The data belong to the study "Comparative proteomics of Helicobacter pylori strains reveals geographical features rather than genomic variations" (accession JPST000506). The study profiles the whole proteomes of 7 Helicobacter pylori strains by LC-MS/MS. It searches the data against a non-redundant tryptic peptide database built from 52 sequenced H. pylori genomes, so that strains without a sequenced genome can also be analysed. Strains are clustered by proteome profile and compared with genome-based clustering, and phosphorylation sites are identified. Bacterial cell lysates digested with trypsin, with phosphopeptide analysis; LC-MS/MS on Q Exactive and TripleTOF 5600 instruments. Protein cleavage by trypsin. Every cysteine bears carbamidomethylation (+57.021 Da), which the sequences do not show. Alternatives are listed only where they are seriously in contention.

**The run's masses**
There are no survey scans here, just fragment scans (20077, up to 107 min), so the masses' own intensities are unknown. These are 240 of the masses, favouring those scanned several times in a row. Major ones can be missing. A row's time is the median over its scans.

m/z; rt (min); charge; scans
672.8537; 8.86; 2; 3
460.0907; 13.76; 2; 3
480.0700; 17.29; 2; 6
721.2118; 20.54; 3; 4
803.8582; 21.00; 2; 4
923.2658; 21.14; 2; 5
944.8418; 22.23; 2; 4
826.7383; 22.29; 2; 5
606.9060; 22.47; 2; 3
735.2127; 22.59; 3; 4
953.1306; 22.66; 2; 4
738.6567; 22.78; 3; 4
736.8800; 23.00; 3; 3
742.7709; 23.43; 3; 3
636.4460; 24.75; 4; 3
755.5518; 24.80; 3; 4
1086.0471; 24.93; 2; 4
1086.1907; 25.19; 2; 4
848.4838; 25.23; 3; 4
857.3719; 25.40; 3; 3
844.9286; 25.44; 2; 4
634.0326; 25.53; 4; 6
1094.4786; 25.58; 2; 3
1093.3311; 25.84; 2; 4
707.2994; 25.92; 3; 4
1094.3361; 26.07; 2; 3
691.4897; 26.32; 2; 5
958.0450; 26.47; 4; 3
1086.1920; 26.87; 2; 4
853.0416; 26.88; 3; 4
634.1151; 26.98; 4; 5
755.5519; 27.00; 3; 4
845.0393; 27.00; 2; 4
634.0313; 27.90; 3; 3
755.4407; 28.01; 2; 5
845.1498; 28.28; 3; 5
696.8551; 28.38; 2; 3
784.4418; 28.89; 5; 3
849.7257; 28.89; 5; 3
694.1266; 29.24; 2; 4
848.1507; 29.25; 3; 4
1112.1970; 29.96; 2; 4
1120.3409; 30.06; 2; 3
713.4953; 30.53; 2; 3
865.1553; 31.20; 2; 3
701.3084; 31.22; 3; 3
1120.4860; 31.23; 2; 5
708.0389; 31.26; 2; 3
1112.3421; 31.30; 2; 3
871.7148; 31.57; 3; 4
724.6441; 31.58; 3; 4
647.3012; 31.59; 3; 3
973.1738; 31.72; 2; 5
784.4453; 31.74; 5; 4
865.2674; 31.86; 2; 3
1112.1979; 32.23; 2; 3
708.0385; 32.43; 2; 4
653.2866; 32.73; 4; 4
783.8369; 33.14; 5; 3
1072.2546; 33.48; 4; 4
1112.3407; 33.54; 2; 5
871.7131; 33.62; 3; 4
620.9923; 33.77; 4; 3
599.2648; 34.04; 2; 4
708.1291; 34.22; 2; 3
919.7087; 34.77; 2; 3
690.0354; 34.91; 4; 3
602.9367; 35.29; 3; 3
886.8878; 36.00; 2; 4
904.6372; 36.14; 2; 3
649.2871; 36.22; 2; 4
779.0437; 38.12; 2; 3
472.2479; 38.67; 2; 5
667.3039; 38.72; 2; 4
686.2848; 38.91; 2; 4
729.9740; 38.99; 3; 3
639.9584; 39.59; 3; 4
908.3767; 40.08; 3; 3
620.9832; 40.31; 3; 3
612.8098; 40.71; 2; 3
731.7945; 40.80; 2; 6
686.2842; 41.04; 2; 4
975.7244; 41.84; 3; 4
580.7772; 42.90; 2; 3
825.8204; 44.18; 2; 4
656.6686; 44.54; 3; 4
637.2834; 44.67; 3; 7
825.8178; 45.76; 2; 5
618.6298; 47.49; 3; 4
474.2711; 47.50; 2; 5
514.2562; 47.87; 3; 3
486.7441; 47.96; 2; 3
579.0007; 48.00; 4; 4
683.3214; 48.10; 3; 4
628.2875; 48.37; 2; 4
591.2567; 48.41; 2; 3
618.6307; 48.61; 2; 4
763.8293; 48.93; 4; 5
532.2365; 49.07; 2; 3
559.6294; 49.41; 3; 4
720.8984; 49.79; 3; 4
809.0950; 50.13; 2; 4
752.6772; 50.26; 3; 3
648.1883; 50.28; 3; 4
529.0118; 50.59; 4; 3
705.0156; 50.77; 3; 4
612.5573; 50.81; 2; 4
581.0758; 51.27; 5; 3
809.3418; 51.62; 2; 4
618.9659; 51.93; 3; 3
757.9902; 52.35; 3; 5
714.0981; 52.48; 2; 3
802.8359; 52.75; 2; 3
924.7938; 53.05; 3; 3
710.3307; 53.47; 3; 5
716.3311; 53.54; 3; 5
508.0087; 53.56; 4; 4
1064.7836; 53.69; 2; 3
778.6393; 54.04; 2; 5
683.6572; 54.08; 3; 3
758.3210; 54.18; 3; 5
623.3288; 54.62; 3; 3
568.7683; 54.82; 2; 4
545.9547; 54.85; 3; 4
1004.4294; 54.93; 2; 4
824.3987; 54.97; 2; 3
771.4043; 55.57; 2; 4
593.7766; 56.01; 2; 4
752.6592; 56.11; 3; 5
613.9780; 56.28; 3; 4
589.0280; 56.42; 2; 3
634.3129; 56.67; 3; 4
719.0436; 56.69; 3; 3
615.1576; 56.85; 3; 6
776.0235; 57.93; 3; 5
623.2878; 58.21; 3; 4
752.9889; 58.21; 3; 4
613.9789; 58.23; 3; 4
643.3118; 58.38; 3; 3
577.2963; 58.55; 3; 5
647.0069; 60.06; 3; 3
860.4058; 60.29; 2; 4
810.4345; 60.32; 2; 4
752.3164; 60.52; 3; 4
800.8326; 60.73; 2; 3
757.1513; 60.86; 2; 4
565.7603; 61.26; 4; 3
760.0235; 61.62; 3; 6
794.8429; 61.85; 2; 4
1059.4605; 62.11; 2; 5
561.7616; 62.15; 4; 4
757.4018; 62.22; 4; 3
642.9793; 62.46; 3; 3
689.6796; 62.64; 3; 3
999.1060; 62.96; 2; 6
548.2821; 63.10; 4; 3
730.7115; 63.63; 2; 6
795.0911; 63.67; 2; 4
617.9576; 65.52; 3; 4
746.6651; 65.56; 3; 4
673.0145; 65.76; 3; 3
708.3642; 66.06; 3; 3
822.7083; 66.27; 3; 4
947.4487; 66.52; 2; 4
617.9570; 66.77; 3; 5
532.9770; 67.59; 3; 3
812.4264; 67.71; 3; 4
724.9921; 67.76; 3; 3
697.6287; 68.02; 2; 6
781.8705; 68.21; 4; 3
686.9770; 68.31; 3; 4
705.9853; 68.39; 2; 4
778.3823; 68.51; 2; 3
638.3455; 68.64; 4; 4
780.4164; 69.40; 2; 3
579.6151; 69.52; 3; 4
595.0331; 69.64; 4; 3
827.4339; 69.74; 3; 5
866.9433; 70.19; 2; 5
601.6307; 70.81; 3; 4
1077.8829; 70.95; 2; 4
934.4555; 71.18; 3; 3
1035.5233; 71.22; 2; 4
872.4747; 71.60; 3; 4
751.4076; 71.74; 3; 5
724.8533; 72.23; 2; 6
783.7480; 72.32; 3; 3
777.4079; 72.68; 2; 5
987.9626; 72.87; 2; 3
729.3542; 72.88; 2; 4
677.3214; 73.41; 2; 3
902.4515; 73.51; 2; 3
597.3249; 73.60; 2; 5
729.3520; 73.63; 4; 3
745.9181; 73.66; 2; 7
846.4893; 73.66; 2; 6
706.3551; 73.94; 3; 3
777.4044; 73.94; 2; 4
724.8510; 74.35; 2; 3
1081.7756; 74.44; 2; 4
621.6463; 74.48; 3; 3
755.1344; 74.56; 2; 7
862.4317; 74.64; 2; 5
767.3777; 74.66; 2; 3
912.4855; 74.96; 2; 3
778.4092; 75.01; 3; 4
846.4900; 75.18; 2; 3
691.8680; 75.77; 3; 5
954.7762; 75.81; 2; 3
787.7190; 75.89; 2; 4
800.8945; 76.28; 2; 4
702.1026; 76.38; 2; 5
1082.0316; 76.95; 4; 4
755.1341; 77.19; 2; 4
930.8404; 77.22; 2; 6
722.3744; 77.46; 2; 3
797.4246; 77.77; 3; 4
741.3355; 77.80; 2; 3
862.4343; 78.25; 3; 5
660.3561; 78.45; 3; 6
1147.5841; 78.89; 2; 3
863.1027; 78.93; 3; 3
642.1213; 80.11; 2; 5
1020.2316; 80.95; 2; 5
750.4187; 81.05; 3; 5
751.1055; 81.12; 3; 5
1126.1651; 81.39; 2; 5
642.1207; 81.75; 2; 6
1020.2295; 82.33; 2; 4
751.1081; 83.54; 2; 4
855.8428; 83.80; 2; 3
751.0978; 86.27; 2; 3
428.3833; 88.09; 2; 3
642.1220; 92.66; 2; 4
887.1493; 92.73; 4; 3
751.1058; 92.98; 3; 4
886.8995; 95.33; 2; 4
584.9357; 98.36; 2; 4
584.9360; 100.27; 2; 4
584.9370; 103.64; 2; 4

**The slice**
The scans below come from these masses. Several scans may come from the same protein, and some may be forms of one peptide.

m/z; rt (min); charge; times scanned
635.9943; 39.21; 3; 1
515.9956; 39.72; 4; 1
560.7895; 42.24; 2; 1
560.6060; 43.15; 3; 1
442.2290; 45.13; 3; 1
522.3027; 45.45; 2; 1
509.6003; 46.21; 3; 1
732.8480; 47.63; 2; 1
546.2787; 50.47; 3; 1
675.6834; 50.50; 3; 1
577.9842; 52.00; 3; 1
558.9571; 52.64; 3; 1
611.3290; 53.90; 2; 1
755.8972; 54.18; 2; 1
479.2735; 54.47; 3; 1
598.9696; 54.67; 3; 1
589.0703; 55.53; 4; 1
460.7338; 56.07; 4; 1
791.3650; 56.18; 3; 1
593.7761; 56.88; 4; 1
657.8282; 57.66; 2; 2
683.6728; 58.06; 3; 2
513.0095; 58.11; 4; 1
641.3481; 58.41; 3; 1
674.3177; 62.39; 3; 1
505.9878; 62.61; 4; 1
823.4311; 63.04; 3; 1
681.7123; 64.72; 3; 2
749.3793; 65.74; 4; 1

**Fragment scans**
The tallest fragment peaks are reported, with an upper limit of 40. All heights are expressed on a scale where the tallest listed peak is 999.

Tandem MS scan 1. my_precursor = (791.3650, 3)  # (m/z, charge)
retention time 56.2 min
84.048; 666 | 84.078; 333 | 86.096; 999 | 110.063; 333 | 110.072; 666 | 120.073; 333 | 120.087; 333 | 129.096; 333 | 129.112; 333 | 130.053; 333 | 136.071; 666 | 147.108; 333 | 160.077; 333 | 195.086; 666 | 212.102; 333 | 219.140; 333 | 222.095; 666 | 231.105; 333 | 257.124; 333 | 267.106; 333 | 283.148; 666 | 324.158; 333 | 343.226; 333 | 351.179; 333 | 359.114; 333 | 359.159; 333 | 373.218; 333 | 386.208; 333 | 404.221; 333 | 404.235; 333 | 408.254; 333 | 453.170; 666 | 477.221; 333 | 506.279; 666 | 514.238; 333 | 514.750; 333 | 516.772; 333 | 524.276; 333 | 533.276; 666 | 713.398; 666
Candidate peptides:
- FYGHINWHFVSQCYEWAK [60%]
- other [40%]
Matched peaks:
* 86.096 = imm L/I
* 110.072 = imm H
* 283.148 = a2
* 533.276 = y4
* 404.235 = y3

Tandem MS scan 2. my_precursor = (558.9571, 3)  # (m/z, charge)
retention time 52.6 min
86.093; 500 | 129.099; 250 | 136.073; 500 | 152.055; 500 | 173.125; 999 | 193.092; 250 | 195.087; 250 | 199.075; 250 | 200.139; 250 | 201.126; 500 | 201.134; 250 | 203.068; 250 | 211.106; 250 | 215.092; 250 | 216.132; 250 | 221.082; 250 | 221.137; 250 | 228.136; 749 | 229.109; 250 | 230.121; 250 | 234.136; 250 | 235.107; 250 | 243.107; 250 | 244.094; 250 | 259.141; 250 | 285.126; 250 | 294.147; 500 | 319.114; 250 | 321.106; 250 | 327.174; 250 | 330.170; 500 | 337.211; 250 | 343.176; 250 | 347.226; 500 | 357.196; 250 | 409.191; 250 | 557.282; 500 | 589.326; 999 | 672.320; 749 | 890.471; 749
Candidate peptides:
- SLENLDLSDVQNISK [50%]
- SLENLDISDVQNISK [50%]
I/L variants: identical fragment masses.
Matched peaks (first sequence):
* 589.326 = y5
* 672.320 = b6
* 890.471 = y8
* 201.126 = b2
* 330.170 = b3
* 347.226 = y3
* 557.282 = b5
* 216.132 = y2-H2O

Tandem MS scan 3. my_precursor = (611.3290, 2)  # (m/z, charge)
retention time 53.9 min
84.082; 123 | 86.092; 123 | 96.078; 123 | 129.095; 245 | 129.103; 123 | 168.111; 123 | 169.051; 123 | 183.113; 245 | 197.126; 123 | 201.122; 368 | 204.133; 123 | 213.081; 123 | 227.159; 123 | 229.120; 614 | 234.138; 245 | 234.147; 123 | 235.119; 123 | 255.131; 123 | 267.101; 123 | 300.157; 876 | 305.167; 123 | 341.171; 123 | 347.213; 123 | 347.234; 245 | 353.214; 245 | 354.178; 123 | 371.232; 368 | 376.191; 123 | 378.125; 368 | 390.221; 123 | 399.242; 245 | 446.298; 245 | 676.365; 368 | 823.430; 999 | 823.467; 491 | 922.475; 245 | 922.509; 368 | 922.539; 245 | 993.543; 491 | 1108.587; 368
Candidate peptides:
- LDAVFDDVLSK [99%]
Matched peaks:
* 823.430 = y7
* 300.157 = b3
* 229.120 = b2
* 993.543 = y9
* 201.122 = a2
* 676.365 = y6
* 347.234 = y3
* 446.298 = y4
* 922.475 = y8
* 84.082 = imm K-NH3
* 129.103 = y1-H2O
* 234.147 = y2

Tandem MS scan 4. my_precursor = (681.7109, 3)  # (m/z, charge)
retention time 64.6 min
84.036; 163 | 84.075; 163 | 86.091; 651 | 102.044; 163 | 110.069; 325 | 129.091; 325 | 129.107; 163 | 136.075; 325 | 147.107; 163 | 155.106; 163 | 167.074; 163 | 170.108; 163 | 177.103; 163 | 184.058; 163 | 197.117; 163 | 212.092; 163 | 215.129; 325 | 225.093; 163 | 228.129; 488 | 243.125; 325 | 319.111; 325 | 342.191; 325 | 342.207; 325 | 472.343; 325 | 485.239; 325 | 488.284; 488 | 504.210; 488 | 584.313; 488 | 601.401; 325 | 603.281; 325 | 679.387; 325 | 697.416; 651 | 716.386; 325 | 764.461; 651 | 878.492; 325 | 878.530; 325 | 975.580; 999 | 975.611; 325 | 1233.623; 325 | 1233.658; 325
Candidate peptides:
- EIVQNILEEPNYEVLLK [99%]
Matched peaks:
* 764.461 = y6
* 488.284 = y8 2+
* 504.210 = int. EPNY
* 584.313 = b5
* 136.075 = imm Y
* 342.207 = b3
* 472.343 = y4
* 601.401 = y5
* 603.281 = int. PNYEV
* 679.387 = b6-H2O
* 878.492 = y7
* 1233.623 = y10

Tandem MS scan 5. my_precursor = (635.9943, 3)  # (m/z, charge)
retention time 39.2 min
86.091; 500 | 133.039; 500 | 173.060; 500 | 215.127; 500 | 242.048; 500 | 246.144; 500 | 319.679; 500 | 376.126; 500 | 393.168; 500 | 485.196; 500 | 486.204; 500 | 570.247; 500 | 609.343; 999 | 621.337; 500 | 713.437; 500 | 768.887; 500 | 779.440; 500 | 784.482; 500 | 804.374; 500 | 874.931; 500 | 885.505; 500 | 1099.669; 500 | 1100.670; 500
Candidate peptides:
- SACSQCITITAPLRAEK [90%]
Matched peaks:
* 713.437 = y6
* 784.482 = y7
* 885.505 = y8
* 1099.669 = y10
* 1100.670 = y10 isotope

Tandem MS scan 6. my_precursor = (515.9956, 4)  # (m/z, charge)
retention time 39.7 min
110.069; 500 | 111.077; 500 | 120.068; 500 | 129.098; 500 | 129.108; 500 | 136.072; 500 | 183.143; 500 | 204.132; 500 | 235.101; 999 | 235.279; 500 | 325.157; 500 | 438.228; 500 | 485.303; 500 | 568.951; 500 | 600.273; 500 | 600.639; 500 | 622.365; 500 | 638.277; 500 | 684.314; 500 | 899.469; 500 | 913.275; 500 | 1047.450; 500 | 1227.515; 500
Candidate peptides:
- DFSNTHVM(ox)VDYNHPLAGK [90%]
Matched peaks:
* 110.069 = imm H
* 136.072 = imm Y
* 204.132 = y2
* 485.303 = y5
* 622.365 = y6
* 899.469 = y8
* 1047.450 = b9

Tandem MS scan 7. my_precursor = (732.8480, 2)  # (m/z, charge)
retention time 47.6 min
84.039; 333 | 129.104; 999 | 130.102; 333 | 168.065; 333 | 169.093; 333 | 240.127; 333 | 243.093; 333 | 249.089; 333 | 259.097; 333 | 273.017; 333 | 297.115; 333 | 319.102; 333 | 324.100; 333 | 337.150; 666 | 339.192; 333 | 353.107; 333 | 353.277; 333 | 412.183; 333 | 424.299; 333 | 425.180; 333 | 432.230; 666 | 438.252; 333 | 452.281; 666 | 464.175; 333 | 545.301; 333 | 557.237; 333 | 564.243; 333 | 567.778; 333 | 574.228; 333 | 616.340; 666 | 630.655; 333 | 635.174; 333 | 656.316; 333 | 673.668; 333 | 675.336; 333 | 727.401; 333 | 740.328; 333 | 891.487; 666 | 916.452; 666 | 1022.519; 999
Candidate peptides:
- EANQMFQALEQR [90%]
Matched peaks:
* 1022.519 = y8
* 616.340 = y5
* 297.115 = b3-H2O
* 425.180 = b4-H2O
* 545.301 = y4
* 574.228 = b5

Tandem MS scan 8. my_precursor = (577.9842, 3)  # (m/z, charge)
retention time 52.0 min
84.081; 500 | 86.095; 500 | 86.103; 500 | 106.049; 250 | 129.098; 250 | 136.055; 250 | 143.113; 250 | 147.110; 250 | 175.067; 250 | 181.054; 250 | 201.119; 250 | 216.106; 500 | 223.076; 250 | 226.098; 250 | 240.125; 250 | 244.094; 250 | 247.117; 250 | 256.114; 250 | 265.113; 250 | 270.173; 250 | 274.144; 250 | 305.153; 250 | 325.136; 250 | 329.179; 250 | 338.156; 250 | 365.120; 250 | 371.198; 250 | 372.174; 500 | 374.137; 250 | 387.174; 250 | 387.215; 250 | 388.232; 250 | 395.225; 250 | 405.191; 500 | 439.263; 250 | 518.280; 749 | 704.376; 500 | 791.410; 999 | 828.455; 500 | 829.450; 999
Candidate peptides:
- SQLKLEEISSVIEEK [98%]
Matched peaks:
* 791.410 = y7
* 518.280 = y4
* 84.081 = imm K-NH3
* 86.095 = imm L/I
* 372.174 = int. LEE
* 405.191 = y3
* 704.376 = y6
* 828.455 = b7
* 147.110 = y1
* 329.179 = b3
* 439.263 = b4-H2O

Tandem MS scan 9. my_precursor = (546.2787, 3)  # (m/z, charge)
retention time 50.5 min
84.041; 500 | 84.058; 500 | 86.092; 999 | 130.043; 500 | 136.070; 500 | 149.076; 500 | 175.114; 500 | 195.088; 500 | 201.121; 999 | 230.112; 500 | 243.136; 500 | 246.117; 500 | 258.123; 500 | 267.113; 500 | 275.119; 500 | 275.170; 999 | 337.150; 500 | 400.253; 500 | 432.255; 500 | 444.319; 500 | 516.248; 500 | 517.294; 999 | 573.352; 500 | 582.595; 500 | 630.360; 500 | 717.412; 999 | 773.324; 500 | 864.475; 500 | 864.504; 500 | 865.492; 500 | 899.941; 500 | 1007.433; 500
Candidate peptides:
- GEIETNEFSLIEQK [90%]
Matched peaks:
* 275.170 = y2
* 517.294 = y4
* 717.412 = y6
* 773.324 = b7
* 864.475 = y7
* 1007.433 = b9

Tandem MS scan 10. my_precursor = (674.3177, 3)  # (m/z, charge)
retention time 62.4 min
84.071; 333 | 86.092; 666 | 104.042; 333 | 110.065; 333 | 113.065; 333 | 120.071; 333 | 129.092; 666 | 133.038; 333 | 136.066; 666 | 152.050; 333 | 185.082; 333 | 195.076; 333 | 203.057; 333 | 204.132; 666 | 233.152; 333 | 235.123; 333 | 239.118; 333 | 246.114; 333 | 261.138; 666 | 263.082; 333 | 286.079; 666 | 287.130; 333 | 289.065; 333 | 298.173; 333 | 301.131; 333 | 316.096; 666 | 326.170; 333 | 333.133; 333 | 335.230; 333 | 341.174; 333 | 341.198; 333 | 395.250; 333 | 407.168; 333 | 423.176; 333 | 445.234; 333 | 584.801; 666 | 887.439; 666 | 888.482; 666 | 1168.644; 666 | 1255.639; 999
Candidate peptides:
- DSMGDFLSPIAFDFHHGK [60%]
- other [40%]
Matched peaks:
* 1255.639 = y11
* 204.132 = y2
* 316.096 = b3-H2O
* 584.801 = y10 2+
* 341.198 = y3

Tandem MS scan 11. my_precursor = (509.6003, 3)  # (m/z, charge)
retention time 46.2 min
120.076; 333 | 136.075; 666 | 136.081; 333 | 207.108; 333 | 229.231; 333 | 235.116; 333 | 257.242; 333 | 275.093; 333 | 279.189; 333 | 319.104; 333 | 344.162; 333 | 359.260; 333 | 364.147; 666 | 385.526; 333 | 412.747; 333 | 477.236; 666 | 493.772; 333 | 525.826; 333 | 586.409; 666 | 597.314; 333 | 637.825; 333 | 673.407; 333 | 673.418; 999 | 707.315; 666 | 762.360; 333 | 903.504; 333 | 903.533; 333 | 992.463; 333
Candidate peptides:
- YAEIM(ox)TESLNIVK [90%]
Matched peaks:
* 673.418 = y6
* 136.075 = imm Y
* 364.147 = b3
* 477.236 = b4
* 207.108 = a2
* 359.260 = y3
* 637.825 = y11-H2O 2+
* 903.504 = y8

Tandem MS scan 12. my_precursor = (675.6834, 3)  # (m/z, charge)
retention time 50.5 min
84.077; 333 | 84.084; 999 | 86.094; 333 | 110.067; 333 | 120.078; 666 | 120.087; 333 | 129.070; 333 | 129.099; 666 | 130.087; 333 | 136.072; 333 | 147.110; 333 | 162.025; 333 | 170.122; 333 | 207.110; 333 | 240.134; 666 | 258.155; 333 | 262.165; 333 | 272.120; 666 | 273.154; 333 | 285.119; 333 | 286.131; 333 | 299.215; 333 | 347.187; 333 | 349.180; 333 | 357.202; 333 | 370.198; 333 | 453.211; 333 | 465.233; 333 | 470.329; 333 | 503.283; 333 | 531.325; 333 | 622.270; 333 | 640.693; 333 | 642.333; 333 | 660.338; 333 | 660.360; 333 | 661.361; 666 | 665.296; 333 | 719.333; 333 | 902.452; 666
Candidate peptides:
- GKIGIFFGTDSGNAEAIAEK [60%]
- other [40%]
Matched peaks:
* 120.078 = imm F
* 902.452 = y9
* 86.094 = imm L/I
* 130.087 = y1-NH3
* 147.110 = y1
* 347.187 = y3
* 357.202 = y7-H2O 2+
* 453.211 = int. FFGT
* 642.333 = y6-H2O
* 660.360 = y6

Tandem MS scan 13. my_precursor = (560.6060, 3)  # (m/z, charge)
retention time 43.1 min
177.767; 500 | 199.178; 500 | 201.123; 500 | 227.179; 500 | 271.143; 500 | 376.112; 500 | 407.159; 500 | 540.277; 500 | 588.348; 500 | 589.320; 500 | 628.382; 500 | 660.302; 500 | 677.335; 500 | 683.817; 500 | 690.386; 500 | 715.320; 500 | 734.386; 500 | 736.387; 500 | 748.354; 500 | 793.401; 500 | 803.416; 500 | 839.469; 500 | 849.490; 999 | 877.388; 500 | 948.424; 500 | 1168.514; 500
Candidate peptides:
- LIVADYGAEACGDAVR [90%]
Matched peaks:
* 199.178 = a2
* 227.179 = b2
* 407.159 = int. ADYG
* 748.354 = y7
* 803.416 = b8
* 877.388 = y8
* 948.424 = y9
* 1168.514 = y11

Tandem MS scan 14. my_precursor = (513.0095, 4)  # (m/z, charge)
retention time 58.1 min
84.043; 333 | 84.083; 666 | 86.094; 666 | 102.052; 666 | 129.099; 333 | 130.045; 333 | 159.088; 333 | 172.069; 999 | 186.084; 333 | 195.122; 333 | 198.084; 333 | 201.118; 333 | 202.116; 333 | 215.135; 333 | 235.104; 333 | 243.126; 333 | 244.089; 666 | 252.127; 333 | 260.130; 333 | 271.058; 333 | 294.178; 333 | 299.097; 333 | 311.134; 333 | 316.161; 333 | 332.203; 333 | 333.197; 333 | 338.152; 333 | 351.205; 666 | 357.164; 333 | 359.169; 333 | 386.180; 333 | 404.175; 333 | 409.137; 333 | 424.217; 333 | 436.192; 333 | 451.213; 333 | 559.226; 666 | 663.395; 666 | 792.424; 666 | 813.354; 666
Candidate peptides:
- GNASNDASLADQIEAGAIGFK [90%]
Matched peaks:
* 172.069 = b2
* 86.094 = imm L/I
* 351.205 = y3
* 663.395 = y7
* 792.424 = y8
* 813.354 = b9-NH3
* 84.043 = imm E-H2O
* 294.178 = y2

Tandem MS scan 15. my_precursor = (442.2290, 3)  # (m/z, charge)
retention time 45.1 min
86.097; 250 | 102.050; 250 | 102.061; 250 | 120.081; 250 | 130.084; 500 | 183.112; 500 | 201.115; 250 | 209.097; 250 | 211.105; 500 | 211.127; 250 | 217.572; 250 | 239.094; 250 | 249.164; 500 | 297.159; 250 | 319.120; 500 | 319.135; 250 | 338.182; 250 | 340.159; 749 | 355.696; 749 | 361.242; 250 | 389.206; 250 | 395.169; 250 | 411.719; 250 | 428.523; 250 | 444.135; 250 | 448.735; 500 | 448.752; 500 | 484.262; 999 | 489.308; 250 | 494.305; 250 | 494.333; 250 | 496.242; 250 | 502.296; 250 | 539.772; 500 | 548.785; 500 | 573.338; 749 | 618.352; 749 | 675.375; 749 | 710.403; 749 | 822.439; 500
Candidate peptides:
- EVEAWHALVDR [99%]
Matched peaks:
* 484.262 = y8 2+
* 355.696 = y6 2+
* 573.338 = y5
* 710.403 = y6
* 211.105 = b2-H2O
* 448.735 = y7 2+
* 539.772 = y9-H2O 2+
* 548.785 = y9 2+
* 86.097 = imm L/I
* 502.296 = y4

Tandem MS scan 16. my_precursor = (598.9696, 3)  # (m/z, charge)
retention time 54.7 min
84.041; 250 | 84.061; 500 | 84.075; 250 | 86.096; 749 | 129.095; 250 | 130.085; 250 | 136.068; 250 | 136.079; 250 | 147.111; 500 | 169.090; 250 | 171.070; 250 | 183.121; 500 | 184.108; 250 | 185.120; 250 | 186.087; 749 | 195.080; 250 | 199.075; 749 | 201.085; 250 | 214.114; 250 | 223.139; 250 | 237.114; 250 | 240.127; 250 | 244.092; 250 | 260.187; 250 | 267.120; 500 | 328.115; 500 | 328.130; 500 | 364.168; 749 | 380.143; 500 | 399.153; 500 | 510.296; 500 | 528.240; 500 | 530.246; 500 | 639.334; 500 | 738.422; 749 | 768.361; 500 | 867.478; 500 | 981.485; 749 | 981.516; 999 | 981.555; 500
Candidate peptides:
- ESEALGQVNEVESYLK [90%]
Matched peaks:
* 86.096 = imm L/I
* 199.075 = b2-H2O
* 981.485 = y8
* 147.111 = y1
* 328.115 = b3-H2O
* 380.143 = int. ESY
* 399.153 = b4-H2O
* 510.296 = y4
* 530.246 = b5
* 639.334 = y5
* 130.085 = y1-NH3

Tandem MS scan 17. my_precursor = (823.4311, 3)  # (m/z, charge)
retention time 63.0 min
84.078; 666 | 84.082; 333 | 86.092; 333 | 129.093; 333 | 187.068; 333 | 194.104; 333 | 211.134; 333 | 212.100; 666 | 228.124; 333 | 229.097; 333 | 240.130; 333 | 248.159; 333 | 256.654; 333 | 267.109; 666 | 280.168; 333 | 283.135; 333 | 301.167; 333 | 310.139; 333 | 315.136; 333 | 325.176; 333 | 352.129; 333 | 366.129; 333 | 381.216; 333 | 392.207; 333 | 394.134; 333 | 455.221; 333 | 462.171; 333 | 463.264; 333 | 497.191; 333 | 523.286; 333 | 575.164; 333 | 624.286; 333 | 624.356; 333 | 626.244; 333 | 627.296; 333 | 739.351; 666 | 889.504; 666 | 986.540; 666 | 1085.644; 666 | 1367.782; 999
Candidate peptides:
- TNNNAQIMLTPGGAVPNIWIDTK [60%]
- other [40%]
Matched peaks:
* 739.351 = b7-NH3
* 986.540 = y8
* 84.082 = imm K-NH3
* 248.159 = y2
* 626.244 = b6-NH3

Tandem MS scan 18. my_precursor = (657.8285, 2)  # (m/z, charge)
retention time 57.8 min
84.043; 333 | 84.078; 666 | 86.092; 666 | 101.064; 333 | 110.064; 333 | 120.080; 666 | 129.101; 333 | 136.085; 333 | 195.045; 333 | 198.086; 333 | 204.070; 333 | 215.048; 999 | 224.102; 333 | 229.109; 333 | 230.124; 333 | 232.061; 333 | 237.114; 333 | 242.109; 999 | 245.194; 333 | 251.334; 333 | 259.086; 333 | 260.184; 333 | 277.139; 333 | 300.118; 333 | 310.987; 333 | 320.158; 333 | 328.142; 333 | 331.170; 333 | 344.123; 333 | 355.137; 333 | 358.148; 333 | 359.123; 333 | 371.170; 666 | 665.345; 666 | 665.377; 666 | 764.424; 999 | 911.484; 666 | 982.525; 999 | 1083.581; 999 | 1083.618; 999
Candidate peptides:
- ACTAFVEEFLK [99%]
Matched peaks:
* 764.424 = y6
* 982.525 = y8
* 1083.581 = y9
* 120.080 = imm F
* 665.345 = y5
* 911.484 = y7
* 129.101 = y1-H2O

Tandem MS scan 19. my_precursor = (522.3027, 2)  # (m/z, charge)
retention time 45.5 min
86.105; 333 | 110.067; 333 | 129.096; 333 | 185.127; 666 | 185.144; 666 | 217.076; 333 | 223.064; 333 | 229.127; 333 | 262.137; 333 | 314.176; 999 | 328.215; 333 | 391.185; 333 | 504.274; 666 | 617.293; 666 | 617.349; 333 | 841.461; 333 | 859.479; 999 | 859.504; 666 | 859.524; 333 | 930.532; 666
Candidate peptides:
- LAELILEDK [99%]
Matched peaks:
* 314.176 = b3
* 859.479 = y7
* 185.127 = b2
* 504.274 = y4
* 930.532 = y8
* 262.137 = y2
* 391.185 = y3
* 617.349 = y5
* 841.461 = y7-H2O

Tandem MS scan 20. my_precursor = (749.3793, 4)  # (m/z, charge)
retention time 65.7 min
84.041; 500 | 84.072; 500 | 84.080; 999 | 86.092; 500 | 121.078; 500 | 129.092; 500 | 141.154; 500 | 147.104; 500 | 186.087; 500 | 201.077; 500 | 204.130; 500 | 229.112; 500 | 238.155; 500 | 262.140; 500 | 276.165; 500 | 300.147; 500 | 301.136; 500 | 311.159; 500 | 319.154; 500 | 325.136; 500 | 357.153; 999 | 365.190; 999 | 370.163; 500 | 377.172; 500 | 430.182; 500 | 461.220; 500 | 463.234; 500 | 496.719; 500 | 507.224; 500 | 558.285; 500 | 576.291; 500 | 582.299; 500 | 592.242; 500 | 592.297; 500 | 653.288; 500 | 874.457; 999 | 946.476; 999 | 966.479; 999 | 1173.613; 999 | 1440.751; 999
Candidate peptides:
- YGVSAQTIGSVVSSAFSGTSQASVFKEDGK [60%]
- other [40%]
Matched peaks:
* 84.080 = imm K-NH3
* 946.476 = b10-H2O
* 966.479 = y19 2+
* 558.285 = y5-H2O
* 576.291 = y5

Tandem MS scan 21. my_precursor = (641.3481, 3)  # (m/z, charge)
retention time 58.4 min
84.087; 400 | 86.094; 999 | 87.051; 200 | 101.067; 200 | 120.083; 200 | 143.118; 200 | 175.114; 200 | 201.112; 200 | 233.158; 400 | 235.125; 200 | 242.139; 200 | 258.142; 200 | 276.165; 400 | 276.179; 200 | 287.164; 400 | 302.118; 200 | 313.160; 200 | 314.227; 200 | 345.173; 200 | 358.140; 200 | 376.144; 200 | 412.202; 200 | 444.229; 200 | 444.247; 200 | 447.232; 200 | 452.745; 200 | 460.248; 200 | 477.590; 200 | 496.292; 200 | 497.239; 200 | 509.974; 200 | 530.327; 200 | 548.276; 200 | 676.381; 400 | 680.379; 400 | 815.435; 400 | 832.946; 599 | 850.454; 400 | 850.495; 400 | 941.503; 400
Candidate peptides:
- SGISLDRETLGLGSFIEK [60%]
- other [40%]
Matched peaks:
* 86.094 = imm L/I
* 832.946 = y15 2+
* 815.435 = b16-NH3 2+
* 850.454 = y8
* 120.083 = imm F
* 258.142 = b3
* 345.173 = b4

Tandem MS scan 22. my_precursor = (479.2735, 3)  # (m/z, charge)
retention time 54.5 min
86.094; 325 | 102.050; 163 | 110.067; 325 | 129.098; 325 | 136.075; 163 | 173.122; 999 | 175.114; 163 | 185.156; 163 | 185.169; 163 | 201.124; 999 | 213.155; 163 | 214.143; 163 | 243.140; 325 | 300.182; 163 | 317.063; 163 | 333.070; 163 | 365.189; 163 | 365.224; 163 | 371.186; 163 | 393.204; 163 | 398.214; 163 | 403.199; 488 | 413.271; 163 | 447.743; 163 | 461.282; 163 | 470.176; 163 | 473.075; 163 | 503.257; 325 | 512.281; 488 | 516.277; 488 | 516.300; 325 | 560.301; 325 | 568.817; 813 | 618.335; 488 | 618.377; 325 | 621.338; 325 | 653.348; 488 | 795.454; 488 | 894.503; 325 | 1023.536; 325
Candidate peptides:
- SLVLEVAAHLGGNR [99%]
Matched peaks:
* 201.124 = b2
* 568.817 = y11 2+
* 403.199 = y4
* 618.335 = y12 2+
* 653.348 = y6
* 86.094 = imm L/I
* 503.257 = y10-H2O 2+
* 560.301 = y11-NH3 2+
* 894.503 = y9
* 1023.536 = y10
* 398.214 = y8 2+
* 413.271 = b4
* 447.743 = y9 2+

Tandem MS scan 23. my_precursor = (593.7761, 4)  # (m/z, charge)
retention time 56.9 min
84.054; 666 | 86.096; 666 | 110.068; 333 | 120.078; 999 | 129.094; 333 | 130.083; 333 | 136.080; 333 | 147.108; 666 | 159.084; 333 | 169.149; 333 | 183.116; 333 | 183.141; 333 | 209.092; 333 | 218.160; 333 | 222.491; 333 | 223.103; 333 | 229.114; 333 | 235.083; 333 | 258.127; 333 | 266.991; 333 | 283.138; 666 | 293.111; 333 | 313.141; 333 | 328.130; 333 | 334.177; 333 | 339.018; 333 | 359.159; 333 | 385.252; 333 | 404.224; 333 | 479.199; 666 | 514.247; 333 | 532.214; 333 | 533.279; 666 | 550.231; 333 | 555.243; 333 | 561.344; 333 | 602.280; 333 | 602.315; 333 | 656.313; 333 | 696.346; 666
Candidate peptides:
- FYGHINWHFVSQCYEWAK [60%]
- other [40%]
Matched peaks:
* 86.096 = imm L/I
* 533.279 = y4
* 696.346 = y5
* 404.224 = y3

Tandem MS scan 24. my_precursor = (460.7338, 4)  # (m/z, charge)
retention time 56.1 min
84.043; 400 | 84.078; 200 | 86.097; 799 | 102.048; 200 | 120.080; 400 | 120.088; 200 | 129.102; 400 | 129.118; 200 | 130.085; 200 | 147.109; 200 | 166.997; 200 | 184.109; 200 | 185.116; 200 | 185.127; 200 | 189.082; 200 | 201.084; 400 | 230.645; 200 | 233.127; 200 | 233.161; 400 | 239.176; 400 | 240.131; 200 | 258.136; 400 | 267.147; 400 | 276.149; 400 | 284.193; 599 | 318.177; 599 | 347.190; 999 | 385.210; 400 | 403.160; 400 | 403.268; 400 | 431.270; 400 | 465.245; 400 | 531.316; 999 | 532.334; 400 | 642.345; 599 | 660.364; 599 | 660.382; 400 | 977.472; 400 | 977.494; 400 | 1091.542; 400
Candidate peptides:
- IGIFFGTDSGNAEAIAEK [90%]
Matched peaks:
* 347.190 = y3
* 531.316 = y5
* 86.097 = imm L/I
* 284.193 = b3
* 642.345 = y6-H2O
* 660.364 = y6
* 120.080 = imm F
* 129.102 = y1-H2O
* 385.210 = int. AEAI
* 431.270 = b4
* 977.472 = b10-H2O
* 1091.542 = b11-H2O
* 130.085 = y1-NH3
* 230.645 = y4 2+

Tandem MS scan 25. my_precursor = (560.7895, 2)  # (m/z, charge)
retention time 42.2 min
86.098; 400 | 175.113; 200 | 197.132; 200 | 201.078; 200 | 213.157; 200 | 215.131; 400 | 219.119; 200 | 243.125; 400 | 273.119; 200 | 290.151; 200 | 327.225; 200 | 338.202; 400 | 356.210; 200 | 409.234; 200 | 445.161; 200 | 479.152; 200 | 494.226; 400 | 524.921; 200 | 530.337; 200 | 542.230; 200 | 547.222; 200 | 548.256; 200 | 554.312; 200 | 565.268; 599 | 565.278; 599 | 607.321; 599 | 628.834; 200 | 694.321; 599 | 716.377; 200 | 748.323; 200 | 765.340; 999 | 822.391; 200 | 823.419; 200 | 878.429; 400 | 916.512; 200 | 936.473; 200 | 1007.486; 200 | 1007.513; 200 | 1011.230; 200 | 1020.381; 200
Candidate peptides:
- ELIAEAGFDR [99%]
Matched peaks:
* 765.340 = y7
* 565.268 = y5
* 694.321 = y6
* 86.098 = imm L/I
* 338.202 = b3-H2O
* 494.226 = y4
* 878.429 = y8
* 273.119 = y2-NH3
* 290.151 = y2
* 356.210 = b3
* 409.234 = b4-H2O
* 548.256 = y5-NH3
* 748.323 = y7-NH3

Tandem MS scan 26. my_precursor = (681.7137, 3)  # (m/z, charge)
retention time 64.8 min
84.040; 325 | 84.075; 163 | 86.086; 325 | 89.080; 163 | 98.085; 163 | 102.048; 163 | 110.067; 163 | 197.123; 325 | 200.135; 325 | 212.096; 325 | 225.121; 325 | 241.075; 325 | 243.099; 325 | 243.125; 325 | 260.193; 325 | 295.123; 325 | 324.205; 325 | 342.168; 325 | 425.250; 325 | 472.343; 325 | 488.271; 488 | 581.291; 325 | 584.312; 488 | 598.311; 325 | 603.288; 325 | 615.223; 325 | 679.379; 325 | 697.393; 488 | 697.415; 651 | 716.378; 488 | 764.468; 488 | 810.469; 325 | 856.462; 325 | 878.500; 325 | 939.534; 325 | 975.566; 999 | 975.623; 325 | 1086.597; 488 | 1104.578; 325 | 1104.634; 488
Same precursor as scan 4 and at about the same time. The peaks in common include scan 4's b5, y4, y6, y7 and y8 2+.
Candidate peptides:
- EIVQNILEEPNYEVLLK [99%]
Matched peaks:
* 975.566 = y8
* 488.271 = y8 2+
* 584.312 = b5
* 697.393 = b6
* 764.468 = y6
* 1086.597 = y9-H2O
* 225.121 = b2-H2O
* 260.193 = y2
* 472.343 = y4
* 679.379 = b6-H2O
* 810.469 = b7
* 878.500 = y7
* 1104.578 = y9

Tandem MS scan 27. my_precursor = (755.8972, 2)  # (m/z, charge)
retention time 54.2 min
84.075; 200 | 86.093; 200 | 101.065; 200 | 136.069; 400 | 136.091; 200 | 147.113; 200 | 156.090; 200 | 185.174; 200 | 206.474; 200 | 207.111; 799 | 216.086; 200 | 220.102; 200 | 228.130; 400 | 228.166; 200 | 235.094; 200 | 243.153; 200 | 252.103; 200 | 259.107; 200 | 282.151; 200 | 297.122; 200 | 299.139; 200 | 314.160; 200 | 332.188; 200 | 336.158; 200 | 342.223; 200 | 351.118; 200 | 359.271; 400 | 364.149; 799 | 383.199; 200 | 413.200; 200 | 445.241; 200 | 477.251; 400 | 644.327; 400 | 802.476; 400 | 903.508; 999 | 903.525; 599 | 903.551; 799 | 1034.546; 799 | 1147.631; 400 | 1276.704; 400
Candidate peptides:
- YAEIMTESLNIVK [99%]
Matched peaks:
* 903.508 = y8
* 207.111 = a2
* 364.149 = b3
* 1034.546 = y9
* 359.271 = y3
* 802.476 = y7
* 1147.631 = y10
* 1276.704 = y11
* 147.113 = y1
* 336.158 = a3

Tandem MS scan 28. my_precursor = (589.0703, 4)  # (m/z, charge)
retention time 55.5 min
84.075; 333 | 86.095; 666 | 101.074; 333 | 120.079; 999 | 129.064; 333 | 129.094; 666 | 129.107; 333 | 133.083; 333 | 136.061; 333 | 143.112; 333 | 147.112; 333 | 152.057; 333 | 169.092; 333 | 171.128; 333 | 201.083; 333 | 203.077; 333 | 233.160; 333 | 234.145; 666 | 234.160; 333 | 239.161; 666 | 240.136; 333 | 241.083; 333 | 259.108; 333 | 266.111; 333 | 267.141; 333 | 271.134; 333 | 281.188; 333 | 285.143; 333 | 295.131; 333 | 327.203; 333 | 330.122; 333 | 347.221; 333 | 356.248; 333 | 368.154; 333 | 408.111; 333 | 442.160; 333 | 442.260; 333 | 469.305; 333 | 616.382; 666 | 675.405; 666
Candidate peptides:
- GKIGIFFGTDSGNAEAIAEKISK [60%]
- other [40%]
Matched peaks:
* 120.079 = imm F
* 86.095 = imm L/I
* 234.145 = y2
* 616.382 = b6
* 675.405 = y6
* 147.112 = y1

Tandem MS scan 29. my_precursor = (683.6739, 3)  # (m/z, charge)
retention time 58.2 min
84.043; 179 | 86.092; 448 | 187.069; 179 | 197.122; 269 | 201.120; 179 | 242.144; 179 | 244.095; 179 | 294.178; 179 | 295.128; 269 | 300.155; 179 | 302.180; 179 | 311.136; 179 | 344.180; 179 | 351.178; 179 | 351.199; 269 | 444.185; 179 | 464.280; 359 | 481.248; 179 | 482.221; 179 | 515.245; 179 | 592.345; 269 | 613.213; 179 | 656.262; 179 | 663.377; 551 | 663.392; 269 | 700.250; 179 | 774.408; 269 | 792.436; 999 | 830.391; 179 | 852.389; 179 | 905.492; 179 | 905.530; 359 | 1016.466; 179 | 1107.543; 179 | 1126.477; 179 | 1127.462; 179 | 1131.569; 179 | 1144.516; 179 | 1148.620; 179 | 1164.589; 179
Same neutral mass as scan 14, at another charge and at about the same time. Recurring here: scan 14's y2, y3 and y8.
Candidate peptides:
- GNASNDASLADQIEAGAIGFK [90%]
Matched peaks:
* 792.436 = y8
* 663.377 = y7
* 464.280 = y4
* 351.199 = y3
* 592.345 = y6
* 774.408 = y8-H2O
* 84.043 = imm E-H2O
* 187.069 = int. DA
* 201.120 = int. SL
* 294.178 = y2
* 300.155 = int. LAD
* 444.185 = b5
* 613.213 = b7-NH3
* 700.250 = b8-NH3
* 905.492 = y9
* 1126.477 = b12-H2O
* 1127.462 = b12-NH3
* 1131.569 = y11-NH3

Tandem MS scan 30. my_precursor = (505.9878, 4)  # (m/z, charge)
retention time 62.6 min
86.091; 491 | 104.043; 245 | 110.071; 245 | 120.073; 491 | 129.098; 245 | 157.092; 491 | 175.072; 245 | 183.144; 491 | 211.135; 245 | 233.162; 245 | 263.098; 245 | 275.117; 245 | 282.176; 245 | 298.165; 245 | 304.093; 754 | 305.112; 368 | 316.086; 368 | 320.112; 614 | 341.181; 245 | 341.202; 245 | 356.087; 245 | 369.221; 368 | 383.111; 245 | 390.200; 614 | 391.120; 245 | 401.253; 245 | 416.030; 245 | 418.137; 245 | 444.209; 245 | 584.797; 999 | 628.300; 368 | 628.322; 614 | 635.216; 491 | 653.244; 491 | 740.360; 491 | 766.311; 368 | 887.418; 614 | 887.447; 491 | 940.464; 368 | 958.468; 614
Candidate peptides:
- DSMGDFLSPIAFDFHHGK [90%]
Matched peaks:
* 584.797 = y10 2+
* 390.200 = y10 3+
* 628.322 = y11 2+
* 887.418 = y7
* 958.468 = y8
* 635.216 = b6-H2O
* 740.360 = y6
* 766.311 = b7
* 110.071 = imm H
* 175.072 = a2
* 444.209 = y7 2+

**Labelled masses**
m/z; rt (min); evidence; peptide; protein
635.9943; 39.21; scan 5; SACSQCITITAPLRAEK; surE
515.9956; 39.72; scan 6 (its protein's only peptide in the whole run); DFSNTHVM(ox)VDYNHPLAGK; slyD (rests on one peptide)
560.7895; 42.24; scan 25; ELIAEAGFDR; clpB
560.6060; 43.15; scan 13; LIVADYGAEACGDAVR; Nitrogen fixation protein NifU (A0A7K1NYC8)
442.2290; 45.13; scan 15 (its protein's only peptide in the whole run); EVEAWHALVDR; rpsF (rests on one peptide)
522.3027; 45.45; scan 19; LAELILEDK; clpB
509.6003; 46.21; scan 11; YAEIM(ox)TESLNIVK; pepA
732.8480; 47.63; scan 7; EANQMFQALEQR; rplD
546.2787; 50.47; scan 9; GEIETNEFSLIEQK; atpA
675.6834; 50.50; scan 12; GKIGIFFGTDSGNAEAIAEK (uncertain); fldA, if the peptide is right
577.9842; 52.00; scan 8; SQLKLEEISSVIEEK; atpA
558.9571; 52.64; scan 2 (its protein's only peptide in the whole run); SLENLDLSDVQNISK (I or L uncertain); a variant or close relative of Sialidase (A0A7K1P0K0) (rests on one peptide)
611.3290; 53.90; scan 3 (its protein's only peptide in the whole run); LDAVFDDVLSK; atpG (rests on one peptide)
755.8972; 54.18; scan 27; YAEIMTESLNIVK; pepA
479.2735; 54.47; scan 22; SLVLEVAAHLGGNR; atpD
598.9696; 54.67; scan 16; ESEALGQVNEVESYLK; a variant or close relative of HP_1488
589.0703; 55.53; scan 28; GKIGIFFGTDSGNAEAIAEKISK (uncertain); fldA, if the peptide is right
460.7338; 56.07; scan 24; IGIFFGTDSGNAEAIAEK; fldA
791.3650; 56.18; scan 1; FYGHINWHFVSQCYEWAK (uncertain); sodB, if the peptide is right
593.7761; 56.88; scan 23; FYGHINWHFVSQCYEWAK (uncertain); sodB, if the peptide is right
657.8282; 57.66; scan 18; ACTAFVEEFLK; a variant or close relative of pepA
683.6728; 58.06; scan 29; GNASNDASLADQIEAGAIGFK; ureB
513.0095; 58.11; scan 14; GNASNDASLADQIEAGAIGFK; ureB
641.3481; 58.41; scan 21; SGISLDRETLGLGSFIEK (uncertain); hopF, if the peptide is right
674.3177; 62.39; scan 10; DSMGDFLSPIAFDFHHGK (uncertain); a variant or close relative of sodB, if the peptide is right
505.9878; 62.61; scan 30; DSMGDFLSPIAFDFHHGK; a variant or close relative of sodB
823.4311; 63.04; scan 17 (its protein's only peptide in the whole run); TNNNAQIMLTPGGAVPNIWIDTK (uncertain); Prohibitin family protein (A0ABD7CBP3), if the peptide is right (rests on one peptide)
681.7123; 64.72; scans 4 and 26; EIVQNILEEPNYEVLLK; a variant or close relative of tpx
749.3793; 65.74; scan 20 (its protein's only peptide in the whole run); YGVSAQTIGSVVSSAFSGTSQASVFKEDGK (uncertain); Acriflavin resistance protein (A0AB36KC38), if the peptide is right (rests on one peptide)

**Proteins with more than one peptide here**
- Scans 8 and 9: 2 peptides of ATP synthase subunit alpha (atpA, P55987). These scans cover residues 2-16 and 120-133 of its 503 residues.
- Scans 11, 18 and 27: 2 peptides of Cytosol aminopeptidase (pepA, O25294) or of its close relatives.
- Scans 19 and 25: 2 peptides of Chaperone protein ClpB (clpB, P71404). These scans cover residues 799-808 and 827-835 of its 856 residues.